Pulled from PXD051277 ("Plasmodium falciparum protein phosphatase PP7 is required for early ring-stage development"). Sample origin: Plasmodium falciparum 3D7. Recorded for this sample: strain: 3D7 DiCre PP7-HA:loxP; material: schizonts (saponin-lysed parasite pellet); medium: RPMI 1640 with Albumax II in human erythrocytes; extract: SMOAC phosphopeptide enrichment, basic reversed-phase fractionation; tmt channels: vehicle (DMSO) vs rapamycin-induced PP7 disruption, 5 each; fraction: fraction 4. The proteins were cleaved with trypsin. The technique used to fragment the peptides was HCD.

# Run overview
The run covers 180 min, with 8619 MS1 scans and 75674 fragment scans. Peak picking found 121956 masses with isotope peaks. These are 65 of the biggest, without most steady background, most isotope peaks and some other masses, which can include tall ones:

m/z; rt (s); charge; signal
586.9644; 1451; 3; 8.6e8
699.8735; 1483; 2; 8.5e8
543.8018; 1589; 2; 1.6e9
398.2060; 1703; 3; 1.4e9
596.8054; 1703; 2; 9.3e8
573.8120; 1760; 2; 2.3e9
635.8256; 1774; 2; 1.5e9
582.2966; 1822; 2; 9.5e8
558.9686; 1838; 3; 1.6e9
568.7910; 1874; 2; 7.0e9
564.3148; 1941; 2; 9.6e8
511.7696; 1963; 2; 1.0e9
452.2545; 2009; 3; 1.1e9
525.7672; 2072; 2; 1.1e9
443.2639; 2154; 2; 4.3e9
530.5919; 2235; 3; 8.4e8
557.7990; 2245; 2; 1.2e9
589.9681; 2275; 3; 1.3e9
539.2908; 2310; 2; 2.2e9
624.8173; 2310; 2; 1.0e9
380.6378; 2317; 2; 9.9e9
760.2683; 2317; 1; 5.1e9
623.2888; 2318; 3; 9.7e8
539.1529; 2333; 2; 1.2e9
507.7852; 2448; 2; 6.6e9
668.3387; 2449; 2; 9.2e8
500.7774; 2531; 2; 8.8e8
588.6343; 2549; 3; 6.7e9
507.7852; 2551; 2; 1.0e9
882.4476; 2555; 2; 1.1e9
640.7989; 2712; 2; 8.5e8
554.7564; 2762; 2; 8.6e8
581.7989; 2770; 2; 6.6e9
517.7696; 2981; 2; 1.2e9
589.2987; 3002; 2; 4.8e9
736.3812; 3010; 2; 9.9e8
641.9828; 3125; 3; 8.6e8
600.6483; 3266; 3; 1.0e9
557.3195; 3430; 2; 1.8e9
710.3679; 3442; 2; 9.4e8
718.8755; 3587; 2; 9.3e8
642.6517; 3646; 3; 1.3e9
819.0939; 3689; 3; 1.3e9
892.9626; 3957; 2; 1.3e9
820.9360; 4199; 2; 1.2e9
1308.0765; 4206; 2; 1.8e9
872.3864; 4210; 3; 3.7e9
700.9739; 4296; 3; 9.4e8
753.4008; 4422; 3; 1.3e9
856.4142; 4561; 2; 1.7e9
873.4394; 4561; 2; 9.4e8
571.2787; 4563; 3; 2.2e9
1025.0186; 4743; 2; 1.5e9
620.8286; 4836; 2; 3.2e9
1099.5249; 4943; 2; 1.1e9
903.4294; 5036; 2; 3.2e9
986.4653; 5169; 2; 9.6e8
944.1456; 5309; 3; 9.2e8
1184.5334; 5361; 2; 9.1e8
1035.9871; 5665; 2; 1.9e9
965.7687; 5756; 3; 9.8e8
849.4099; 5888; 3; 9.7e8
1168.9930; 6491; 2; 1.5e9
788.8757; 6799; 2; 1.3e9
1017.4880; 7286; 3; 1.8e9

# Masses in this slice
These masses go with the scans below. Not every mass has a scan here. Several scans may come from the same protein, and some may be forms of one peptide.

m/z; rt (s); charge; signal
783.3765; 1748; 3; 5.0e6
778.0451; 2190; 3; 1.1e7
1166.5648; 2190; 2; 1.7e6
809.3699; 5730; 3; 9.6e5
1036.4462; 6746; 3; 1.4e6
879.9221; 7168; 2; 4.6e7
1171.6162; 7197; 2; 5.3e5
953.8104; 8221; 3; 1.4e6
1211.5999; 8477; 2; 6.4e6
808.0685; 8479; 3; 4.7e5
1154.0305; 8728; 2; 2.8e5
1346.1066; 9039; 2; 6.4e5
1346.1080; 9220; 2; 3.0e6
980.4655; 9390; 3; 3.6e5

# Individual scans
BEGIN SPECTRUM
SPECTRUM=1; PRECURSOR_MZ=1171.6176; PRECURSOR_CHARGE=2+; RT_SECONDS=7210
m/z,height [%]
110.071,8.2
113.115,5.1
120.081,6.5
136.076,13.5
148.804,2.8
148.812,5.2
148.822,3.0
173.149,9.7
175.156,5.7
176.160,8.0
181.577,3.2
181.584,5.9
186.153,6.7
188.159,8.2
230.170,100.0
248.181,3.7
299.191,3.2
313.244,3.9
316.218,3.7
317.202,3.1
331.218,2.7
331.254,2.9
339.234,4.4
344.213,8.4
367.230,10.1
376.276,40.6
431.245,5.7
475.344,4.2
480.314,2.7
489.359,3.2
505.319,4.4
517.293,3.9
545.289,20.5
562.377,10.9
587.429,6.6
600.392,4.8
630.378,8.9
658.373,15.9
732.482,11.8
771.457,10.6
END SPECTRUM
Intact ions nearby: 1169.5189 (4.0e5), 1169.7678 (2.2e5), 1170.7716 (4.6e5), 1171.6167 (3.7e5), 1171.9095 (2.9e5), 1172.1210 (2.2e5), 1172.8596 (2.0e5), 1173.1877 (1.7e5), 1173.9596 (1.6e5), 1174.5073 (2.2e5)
Hits:
1. [TMT6plex]-NSNIILS[Phospho]SDEIDGISVK[TMT6plex], low
2. [TMT6plex]-NSNIILSS[Phospho]DEIDGISVK[TMT6plex], low
The peaks do not settle the modification site.
Protein: Uncharacterized protein (PF3D7_1359900, A0A5K1K916)
Fragment ions (first sequence): tag ion (230.17), y1 (376.28), b3 (545.29), b4 (658.37), y5 (732.48), y3 (562.38), b5 (771.46), a4 (630.38), b1 (344.21), b2 (431.25), y2 (475.34), a3 (517.29), a1 (316.22)

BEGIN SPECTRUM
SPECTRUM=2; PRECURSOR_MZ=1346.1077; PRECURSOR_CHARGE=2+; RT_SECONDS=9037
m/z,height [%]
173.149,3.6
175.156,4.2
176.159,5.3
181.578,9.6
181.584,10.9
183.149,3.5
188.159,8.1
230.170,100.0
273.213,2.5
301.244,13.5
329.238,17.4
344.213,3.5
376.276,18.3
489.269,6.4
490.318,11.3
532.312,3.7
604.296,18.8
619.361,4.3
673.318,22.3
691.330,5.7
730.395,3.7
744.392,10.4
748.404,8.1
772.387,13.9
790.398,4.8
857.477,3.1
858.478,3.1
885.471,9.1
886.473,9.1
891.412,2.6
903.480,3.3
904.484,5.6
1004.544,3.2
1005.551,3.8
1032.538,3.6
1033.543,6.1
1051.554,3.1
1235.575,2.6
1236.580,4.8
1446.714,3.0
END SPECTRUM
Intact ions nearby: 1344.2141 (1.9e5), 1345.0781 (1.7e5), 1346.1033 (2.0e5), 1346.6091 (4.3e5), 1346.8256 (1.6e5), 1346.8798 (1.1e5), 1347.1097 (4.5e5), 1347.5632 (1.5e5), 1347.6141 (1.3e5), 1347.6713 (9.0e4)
Hits:
1. [TMT6plex]-VC[Carbamidomethyl]DSVLFPIS[Phospho]S[Phospho]YADEENK[TMT6plex], low
2. [TMT6plex]-VC[Carbamidomethyl]DSVLFPISS[Phospho]Y[Phospho]ADEENK[TMT6plex], very low
3. [TMT6plex]-VC[Carbamidomethyl]DSVLFPIS[Phospho]SY[Phospho]ADEENK[TMT6plex], very low
The peaks do not settle the modification site.
Protein: Uncharacterized protein (PF3D7_1359900, A0A5K1K916)
Fragment ions (first sequence): tag ion (230.17), b4-H2O (673.32), b3 (604.30), y1 (376.28), b1 (329.24), b5-H2O (772.39), a1 (301.24), y2 (490.32), b6-H2O M+1 (886.47), b6-H2O (885.47), y4 (748.40), b2 (489.27), b4 (691.33), b5 (790.40), y3 (619.36), y4-H2O (730.40), b7-H2O (1032.54), b6 (903.48)

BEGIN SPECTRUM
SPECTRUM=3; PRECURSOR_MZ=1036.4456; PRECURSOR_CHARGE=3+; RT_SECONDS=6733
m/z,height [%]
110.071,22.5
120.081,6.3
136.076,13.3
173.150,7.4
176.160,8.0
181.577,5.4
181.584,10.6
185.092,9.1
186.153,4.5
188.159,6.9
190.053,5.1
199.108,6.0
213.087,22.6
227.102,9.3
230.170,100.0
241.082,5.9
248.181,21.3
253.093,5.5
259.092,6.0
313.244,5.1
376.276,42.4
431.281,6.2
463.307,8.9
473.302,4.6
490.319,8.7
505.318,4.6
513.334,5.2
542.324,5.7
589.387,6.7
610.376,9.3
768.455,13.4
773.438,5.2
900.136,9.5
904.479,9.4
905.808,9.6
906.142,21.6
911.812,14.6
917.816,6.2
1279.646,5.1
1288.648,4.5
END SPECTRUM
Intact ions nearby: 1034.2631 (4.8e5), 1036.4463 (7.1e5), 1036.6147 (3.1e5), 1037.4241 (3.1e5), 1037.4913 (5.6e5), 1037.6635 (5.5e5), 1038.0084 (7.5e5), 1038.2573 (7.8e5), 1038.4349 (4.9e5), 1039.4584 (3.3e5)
Hits:
1. [TMT6plex]-NNDNDDQDDEHNSK[TMT6plex]Y[Phospho]NDC[Carbamidomethyl]K[TMT6plex], very low
2. [TMT6plex]-NNDNDDQDDEHNS[Phospho]K[TMT6plex]YNDC[Carbamidomethyl]K[TMT6plex], very low
The peaks do not settle the modification site.
Protein: RNA-binding protein, putative (PF3D7_0716000, Q8IBU0), if the peptide is right
Fragment ions (first sequence): tag ion (230.17), y1 (376.28), imm. H (110.07), imm. Y (136.08)

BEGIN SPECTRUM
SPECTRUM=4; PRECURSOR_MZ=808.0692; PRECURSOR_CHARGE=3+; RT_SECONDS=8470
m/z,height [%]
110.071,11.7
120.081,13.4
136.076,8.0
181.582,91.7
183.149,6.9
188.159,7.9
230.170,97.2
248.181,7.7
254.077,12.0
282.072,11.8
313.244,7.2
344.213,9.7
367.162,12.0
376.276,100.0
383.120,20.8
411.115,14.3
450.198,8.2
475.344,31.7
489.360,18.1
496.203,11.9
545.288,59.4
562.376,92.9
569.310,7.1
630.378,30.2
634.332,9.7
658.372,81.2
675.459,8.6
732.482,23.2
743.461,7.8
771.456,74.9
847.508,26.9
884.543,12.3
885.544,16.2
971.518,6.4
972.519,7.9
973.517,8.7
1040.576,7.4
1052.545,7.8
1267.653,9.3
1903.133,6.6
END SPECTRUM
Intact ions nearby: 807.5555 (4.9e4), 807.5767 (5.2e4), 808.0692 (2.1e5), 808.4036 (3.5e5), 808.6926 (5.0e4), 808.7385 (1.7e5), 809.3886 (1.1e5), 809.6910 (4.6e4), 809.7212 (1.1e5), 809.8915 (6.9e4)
Hits:
1. [TMT6plex]-NSNIILS[Phospho]S[Phospho]DEIDGISVK[TMT6plex], high
Protein: Uncharacterized protein (PF3D7_1359900, A0A5K1K916)
Fragment ions: y1 (376.28), tag ion (230.17), y3 (562.38), b4 (658.37), b5 (771.46), b3 (545.29), y2 (475.34), a4 (630.38), y6 (847.51), y5 (732.48), b6 (884.54), b1 (344.21), y4 (675.46), a5 (743.46)

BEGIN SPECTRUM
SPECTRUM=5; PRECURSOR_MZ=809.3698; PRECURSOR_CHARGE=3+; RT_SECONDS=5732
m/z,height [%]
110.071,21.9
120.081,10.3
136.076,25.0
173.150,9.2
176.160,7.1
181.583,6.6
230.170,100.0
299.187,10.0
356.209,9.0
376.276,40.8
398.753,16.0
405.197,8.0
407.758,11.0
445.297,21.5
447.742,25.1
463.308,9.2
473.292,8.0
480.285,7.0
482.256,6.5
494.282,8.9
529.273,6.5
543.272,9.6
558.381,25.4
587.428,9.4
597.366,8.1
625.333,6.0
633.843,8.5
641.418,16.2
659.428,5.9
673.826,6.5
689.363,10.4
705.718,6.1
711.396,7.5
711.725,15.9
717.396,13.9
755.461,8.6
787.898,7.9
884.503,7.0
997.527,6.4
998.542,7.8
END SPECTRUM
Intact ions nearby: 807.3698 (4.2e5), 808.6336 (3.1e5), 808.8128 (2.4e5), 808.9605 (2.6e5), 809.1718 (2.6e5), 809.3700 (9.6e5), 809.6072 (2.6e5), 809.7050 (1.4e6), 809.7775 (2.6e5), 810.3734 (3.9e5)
Hits:
1. [TMT6plex]-QRT[Phospho]NIYFNENT[Phospho]LS[Phospho]K[TMT6plex], fairly high
2. [TMT6plex]-QRT[Phospho]NIY[Phospho]FNENTLS[Phospho]K[TMT6plex], very low
The peaks do not settle the modification site.
Protein: Uncharacterized protein (PF3D7_1359900, A0A5K1K916)
Fragment ions (first sequence): tag ion (230.17), y1 (376.28), y3-H3PO4 (558.38), imm. Y (136.08), y2-H3PO4 (445.30), b9-H3PO4(2+) (689.36), imm. F (120.08), b3-H3PO4(2+) (299.19), y2 (543.27), b4-H3PO4(2+) (356.21), b6-H3PO4(2+) (494.28), b3-H3PO4 (597.37), b4(2+) (405.20), b8(2+) (673.83)

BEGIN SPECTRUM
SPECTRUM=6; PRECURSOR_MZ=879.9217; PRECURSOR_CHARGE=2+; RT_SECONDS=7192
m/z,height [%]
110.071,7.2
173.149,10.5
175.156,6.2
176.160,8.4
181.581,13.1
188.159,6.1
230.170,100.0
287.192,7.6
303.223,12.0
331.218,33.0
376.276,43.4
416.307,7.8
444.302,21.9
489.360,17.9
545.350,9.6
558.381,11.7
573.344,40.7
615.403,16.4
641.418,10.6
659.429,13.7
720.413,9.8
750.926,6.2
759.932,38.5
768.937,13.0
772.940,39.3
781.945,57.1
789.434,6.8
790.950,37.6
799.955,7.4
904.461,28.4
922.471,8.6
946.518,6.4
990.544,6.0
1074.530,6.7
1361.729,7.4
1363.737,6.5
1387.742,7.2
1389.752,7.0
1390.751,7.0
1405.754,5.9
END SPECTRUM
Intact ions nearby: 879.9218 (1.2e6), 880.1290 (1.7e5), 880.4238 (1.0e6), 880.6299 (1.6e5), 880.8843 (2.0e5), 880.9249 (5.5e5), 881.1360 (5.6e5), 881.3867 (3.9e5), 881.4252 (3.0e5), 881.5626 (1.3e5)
Hits:
1. [TMT6plex]-TLEFS[Phospho]DTS[Phospho]LK[TMT6plex], fairly high
2. [TMT6plex]-TLEFS[Phospho]DT[Phospho]SLK[TMT6plex], very low
The peaks do not settle the modification site.
Protein: Uncharacterized protein (PF3D7_1359900, A0A5K1K916)
Fragment ions (first sequence): tag ion (230.17), y1 (376.28), b3 (573.34), b1 (331.22), b6-H3PO4 (904.46), b2 (444.30), y2 (489.36), y4-H3PO4 (659.43), a1 (303.22), y3-H3PO4 (558.38), b4 (720.41), a3 (545.35), a2 (416.31), b5-H3PO4 (789.43)

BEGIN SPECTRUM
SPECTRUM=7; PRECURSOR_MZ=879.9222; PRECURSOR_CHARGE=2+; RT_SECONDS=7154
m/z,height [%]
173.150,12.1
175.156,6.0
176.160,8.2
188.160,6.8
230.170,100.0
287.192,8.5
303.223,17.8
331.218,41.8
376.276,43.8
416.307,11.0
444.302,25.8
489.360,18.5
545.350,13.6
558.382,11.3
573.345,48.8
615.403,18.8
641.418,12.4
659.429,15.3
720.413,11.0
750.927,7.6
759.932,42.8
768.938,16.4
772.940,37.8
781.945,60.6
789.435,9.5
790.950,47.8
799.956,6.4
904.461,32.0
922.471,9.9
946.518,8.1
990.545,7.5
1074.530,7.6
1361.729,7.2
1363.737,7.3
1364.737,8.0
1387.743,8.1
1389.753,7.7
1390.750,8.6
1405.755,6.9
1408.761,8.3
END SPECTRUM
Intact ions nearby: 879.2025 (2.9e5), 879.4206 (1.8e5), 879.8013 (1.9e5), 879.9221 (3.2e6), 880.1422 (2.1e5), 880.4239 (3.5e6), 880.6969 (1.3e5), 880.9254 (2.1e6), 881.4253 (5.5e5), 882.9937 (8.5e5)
The same precursor as scan 6. Recurring here: scan 6's b1, b2, b3, b4, y1 and y2.
Hits:
1. [TMT6plex]-TLEFS[Phospho]DTS[Phospho]LK[TMT6plex], fairly high
2. [TMT6plex]-TLEFS[Phospho]DT[Phospho]SLK[TMT6plex], very low
The peaks do not settle the modification site.
Protein: Uncharacterized protein (PF3D7_1359900, A0A5K1K916)
Fragment ions (first sequence): tag ion (230.17), b3 (573.35), y1 (376.28), b1 (331.22), b6-H3PO4 (904.46), b2 (444.30), y2 (489.36), a1 (303.22), y4-H3PO4 (659.43), a3 (545.35), y3-H3PO4 (558.38), a2 (416.31), b4 (720.41), b5-H3PO4 (789.44)

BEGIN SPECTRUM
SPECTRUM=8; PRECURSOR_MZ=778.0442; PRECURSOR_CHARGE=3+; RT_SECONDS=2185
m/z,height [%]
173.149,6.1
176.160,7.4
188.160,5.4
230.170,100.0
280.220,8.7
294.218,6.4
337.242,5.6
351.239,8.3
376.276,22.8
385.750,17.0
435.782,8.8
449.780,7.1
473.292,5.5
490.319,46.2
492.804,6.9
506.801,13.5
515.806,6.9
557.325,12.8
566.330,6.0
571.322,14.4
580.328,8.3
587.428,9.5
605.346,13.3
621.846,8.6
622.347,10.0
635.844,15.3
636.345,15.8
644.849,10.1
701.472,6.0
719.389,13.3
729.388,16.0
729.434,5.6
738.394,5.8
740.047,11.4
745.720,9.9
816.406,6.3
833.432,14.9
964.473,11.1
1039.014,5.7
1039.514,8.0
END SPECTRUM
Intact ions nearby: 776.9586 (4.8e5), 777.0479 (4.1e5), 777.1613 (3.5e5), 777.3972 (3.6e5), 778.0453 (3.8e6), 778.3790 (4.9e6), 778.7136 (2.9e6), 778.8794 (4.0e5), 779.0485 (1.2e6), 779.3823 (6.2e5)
Hits:
1. [TMT6plex]-K[TMT6plex]NS[Phospho]QNEEMNNDNK[TMT6plex], high
Protein: RNA-binding protein, putative (PF3D7_0716000, Q8IBU0)
Fragment ions: tag ion (230.17), y2 (490.32), y1 (376.28), b3-H3PO4(2+) (385.75), b7-H3PO4(2+) M+1 (636.35), b7-H3PO4(2+) (635.84), y5 (833.43), b6-H3PO4(2+) (571.32), b5-H3PO4(2+) (506.80), y4 (719.39), y3 (605.35), y6 (964.47), b1 (587.43), b2(2+) (351.24), b4-H3PO4(2+) (449.78), b1(2+) (294.22), y5-NH3 (816.41), b2 (701.47), y2-NH3 (473.29)

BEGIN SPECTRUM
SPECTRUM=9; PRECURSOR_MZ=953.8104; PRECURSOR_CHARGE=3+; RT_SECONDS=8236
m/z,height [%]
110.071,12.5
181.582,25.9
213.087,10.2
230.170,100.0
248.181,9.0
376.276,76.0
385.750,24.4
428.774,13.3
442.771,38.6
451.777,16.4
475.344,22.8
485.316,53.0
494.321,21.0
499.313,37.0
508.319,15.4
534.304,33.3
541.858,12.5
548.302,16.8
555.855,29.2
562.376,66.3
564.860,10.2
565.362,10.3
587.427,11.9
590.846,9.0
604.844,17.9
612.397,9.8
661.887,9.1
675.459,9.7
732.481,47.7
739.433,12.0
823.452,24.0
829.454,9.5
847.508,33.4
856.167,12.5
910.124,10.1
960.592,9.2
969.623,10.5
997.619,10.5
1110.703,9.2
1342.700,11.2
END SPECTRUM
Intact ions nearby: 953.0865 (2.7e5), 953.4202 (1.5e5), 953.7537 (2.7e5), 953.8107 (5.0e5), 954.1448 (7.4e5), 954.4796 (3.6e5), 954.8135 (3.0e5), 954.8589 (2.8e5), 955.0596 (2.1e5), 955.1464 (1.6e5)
Relative to scan 4, the neutral mass is about 437.22 Da heavier. The peaks in common include that scan's y1, y2, y3, y4, y5 and y6.
Hits:
1. [TMT6plex]-K[TMT6plex]NS[Phospho]NIILS[Phospho]S[Phospho]DEIDGISVK[TMT6plex], high
Protein: Uncharacterized protein (PF3D7_1359900, A0A5K1K916)
Fragment ions: tag ion (230.17), y1 (376.28), y3 (562.38), y5 (732.48), b4-H3PO4(2+) (442.77), b5-H3PO4(2+) (499.31), y6 (847.51), b6-H3PO4(2+) (555.86), b3-H3PO4(2+) (385.75), y2 (475.34), b6(2+) (604.84), b5(2+) (548.30), b1 (587.43), b5-H3PO4 (997.62), b7-H3PO4(2+) (612.40), y4 (675.46), b6-H3PO4 (1110.70), y7 (960.59)

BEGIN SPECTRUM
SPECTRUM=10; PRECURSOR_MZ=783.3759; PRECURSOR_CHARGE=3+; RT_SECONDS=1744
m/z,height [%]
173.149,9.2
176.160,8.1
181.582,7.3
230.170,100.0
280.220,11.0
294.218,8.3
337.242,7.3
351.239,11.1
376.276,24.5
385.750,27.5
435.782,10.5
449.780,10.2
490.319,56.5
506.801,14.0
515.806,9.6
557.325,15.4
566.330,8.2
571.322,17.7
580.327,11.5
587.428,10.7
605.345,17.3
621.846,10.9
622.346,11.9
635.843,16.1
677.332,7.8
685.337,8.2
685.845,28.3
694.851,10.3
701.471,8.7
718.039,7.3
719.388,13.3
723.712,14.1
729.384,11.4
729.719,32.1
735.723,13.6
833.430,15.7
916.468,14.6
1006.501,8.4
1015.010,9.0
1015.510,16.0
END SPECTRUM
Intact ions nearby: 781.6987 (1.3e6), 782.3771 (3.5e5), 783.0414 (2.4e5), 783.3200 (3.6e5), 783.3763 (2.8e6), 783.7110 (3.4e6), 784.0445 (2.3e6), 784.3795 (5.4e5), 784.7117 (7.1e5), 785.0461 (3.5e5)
Relative to scan 8, the neutral mass is about 16.00 Da heavier. The peaks in common include scan 8's b1(2+), b2, b2(2+), y1, y2, y3, y4 and y5.
Hits:
1. [TMT6plex]-K[TMT6plex]NS[Phospho]QNEEM[Oxidation]NNDNK[TMT6plex], high
Protein: RNA-binding protein, putative (PF3D7_0716000, Q8IBU0)
Fragment ions: tag ion (230.17), y2 (490.32), b3-H3PO4(2+) (385.75), y1 (376.28), b6-H3PO4(2+) (571.32), y3 (605.35), b7-H3PO4(2+) (635.84), y5 (833.43), y6-CH4SO (916.47), b5-H3PO4(2+) (506.80), y4 (719.39), b2(2+) (351.24), b1 (587.43), b4-H3PO4(2+) (449.78), b2 (701.47), b1(2+) (294.22)

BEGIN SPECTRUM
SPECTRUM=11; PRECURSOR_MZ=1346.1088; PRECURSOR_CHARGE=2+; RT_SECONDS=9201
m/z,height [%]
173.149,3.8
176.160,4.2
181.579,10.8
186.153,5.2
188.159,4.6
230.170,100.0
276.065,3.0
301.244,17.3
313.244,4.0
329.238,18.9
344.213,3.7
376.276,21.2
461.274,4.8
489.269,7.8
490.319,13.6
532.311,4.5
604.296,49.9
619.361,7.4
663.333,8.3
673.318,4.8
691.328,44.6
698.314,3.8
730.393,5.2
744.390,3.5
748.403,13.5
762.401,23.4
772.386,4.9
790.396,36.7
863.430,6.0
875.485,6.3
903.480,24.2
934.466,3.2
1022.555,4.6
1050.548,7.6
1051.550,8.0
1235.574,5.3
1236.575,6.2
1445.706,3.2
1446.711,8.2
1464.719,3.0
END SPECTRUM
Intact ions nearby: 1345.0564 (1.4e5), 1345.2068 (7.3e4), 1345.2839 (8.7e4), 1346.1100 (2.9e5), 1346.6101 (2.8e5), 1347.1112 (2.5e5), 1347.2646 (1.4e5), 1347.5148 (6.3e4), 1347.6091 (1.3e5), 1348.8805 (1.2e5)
Hits:
1. [TMT6plex]-VC[Carbamidomethyl]DSVLFPIS[Phospho]S[Phospho]YADEENK[TMT6plex], low
2. [TMT6plex]-VC[Carbamidomethyl]DSVLFPIS[Phospho]SY[Phospho]ADEENK[TMT6plex], very low
3. [TMT6plex]-VC[Carbamidomethyl]DSVLFPISS[Phospho]Y[Phospho]ADEENK[TMT6plex], very low
The peaks do not settle the modification site.
Protein: Uncharacterized protein (PF3D7_1359900, A0A5K1K916)
Fragment ions (first sequence): tag ion (230.17), b3 (604.30), b4 (691.33), b5 (790.40), b6 (903.48), a5 (762.40), y1 (376.28), b1 (329.24), a1 (301.24), y2 (490.32), y4 (748.40), a4 (663.33), b7 M+1 (1051.55), b2 (489.27), b7 (1050.55), y3 (619.36), a6 (875.49), y5 (863.43), y4-H2O (730.39), b5-H2O (772.39), a2 (461.27), b4-H2O (673.32), a7 (1022.56), y6 (934.47), internal C[Carbamidomethyl]D (276.07)

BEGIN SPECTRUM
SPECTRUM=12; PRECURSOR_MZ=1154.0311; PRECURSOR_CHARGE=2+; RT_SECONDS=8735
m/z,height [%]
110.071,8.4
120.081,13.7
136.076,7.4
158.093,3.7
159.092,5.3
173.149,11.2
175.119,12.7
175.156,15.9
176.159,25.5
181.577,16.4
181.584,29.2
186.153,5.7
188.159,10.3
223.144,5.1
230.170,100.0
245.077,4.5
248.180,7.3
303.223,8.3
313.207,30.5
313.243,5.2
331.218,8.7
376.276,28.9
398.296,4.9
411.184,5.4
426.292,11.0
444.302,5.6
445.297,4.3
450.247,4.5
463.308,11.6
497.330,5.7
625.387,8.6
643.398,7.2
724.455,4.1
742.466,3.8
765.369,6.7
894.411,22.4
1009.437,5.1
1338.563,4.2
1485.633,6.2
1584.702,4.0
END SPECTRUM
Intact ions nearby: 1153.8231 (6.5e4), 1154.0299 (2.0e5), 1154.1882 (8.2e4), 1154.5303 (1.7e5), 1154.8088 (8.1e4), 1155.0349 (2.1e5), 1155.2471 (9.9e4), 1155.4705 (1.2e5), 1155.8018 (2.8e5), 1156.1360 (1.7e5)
Hits:
1. [TMT6plex]-T[Phospho]IAQVFAEEDEWEQFR, high
Protein: Uncharacterized protein (PF3D7_1359900, A0A5K1K916)
Fragment ions: tag ion (230.17), y6 (894.41), imm. F (120.08), y1 (175.12), b2-H3PO4 (426.29), b4-H3PO4 (625.39), y5 (765.37), y11 (1485.63), b3-H3PO4 (497.33), b1 (411.18), imm. W (159.09), y7 (1009.44), y3 (450.25), y10 (1338.56), b5-H3PO4 (724.46), y12 (1584.70), y1-NH3 (158.09)

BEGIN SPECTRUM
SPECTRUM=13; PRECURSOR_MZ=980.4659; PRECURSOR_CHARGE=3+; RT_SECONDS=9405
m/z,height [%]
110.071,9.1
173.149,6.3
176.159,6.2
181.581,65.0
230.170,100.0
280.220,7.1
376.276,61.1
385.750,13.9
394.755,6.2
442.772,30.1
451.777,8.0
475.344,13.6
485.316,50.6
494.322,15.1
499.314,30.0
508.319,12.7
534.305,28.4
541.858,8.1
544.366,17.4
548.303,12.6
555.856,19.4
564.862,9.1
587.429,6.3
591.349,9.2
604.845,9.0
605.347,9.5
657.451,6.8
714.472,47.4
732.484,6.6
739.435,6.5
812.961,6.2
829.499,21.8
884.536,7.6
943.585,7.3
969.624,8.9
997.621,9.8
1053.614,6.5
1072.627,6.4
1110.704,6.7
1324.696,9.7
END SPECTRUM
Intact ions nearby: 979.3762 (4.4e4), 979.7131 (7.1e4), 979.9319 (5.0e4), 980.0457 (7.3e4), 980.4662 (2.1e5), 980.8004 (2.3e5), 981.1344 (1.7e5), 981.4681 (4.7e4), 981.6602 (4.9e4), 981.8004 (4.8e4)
Compared with scan 9, this peptide measures about 79.97 Da heavier. Shared peaks include scan 9's b1, b5(2+), b6(2+), y1 and y2.
Hits:
1. [TMT6plex]-K[TMT6plex]NS[Phospho]NIILS[Phospho]S[Phospho]DEIDGIS[Phospho]VK[TMT6plex], high
Protein: Uncharacterized protein (PF3D7_1359900, A0A5K1K916)
Fragment ions: tag ion (230.17), y1 (376.28), y5-H3PO4 (714.47), b4-H3PO4(2+) (442.77), b5-H3PO4(2+) (499.31), y6-H3PO4 (829.50), b6-H3PO4(2+) (555.86), y3-H3PO4 (544.37), b3-H3PO4(2+) (385.75), y2 (475.34), b5(2+) (548.30), b5-H3PO4 (997.62), b6(2+) M+1 (605.35), b6(2+) (604.85), b4-H3PO4 (884.54), y4-H3PO4 (657.45), b6-H3PO4 (1110.70), b1 (587.43)

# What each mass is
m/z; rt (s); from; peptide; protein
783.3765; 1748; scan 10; [TMT6plex]-K[TMT6plex]NS[Phospho]QNEEM[Oxidation]NNDNK[TMT6plex]; RNA-binding protein, putative (Q8IBU0)
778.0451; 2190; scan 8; [TMT6plex]-K[TMT6plex]NS[Phospho]QNEEMNNDNK[TMT6plex]; RNA-binding protein, putative (Q8IBU0)
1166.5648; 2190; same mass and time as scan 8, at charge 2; [TMT6plex]-K[TMT6plex]NS[Phospho]QNEEMNNDNK[TMT6plex]; RNA-binding protein, putative (Q8IBU0)
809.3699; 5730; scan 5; [TMT6plex]-QRT[Phospho]NIYFNENT[Phospho]LS[Phospho]K[TMT6plex] (site uncertain); Uncharacterized protein (A0A5K1K916)
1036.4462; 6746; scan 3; [TMT6plex]-NNDNDDQDDEHNSK[TMT6plex]Y[Phospho]NDC[Carbamidomethyl]K[TMT6plex] (only a guess); RNA-binding protein, putative (Q8IBU0), if the peptide is right
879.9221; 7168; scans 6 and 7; [TMT6plex]-TLEFS[Phospho]DTS[Phospho]LK[TMT6plex] (site uncertain); Uncharacterized protein (A0A5K1K916)
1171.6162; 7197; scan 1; [TMT6plex]-NSNIILS[Phospho]SDEIDGISVK[TMT6plex] (site uncertain); Uncharacterized protein (A0A5K1K916)
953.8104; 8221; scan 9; [TMT6plex]-K[TMT6plex]NS[Phospho]NIILS[Phospho]S[Phospho]DEIDGISVK[TMT6plex]; Uncharacterized protein (A0A5K1K916)
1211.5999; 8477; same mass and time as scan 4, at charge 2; [TMT6plex]-NSNIILS[Phospho]S[Phospho]DEIDGISVK[TMT6plex]; Uncharacterized protein (A0A5K1K916)
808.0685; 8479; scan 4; [TMT6plex]-NSNIILS[Phospho]S[Phospho]DEIDGISVK[TMT6plex]; Uncharacterized protein (A0A5K1K916)
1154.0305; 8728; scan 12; [TMT6plex]-T[Phospho]IAQVFAEEDEWEQFR; Uncharacterized protein (A0A5K1K916)
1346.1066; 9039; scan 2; [TMT6plex]-VC[Carbamidomethyl]DSVLFPIS[Phospho]S[Phospho]YADEENK[TMT6plex] (site uncertain); Uncharacterized protein (A0A5K1K916)
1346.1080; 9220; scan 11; [TMT6plex]-VC[Carbamidomethyl]DSVLFPIS[Phospho]S[Phospho]YADEENK[TMT6plex] (site uncertain); Uncharacterized protein (A0A5K1K916)
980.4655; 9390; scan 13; [TMT6plex]-K[TMT6plex]NS[Phospho]NIILS[Phospho]S[Phospho]DEIDGIS[Phospho]VK[TMT6plex]; Uncharacterized protein (A0A5K1K916)

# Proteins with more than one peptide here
- Scans 1, 2, 4, 5, 6, 7, 9, 11, 12 and 13: 6 peptides of Uncharacterized protein (PF3D7_1359900, A0A5K1K916). These scans cover residues 1348-1365, 1491-1506, 1886-1903, 1972-1981 and 2007-2020 of its 2126 residues.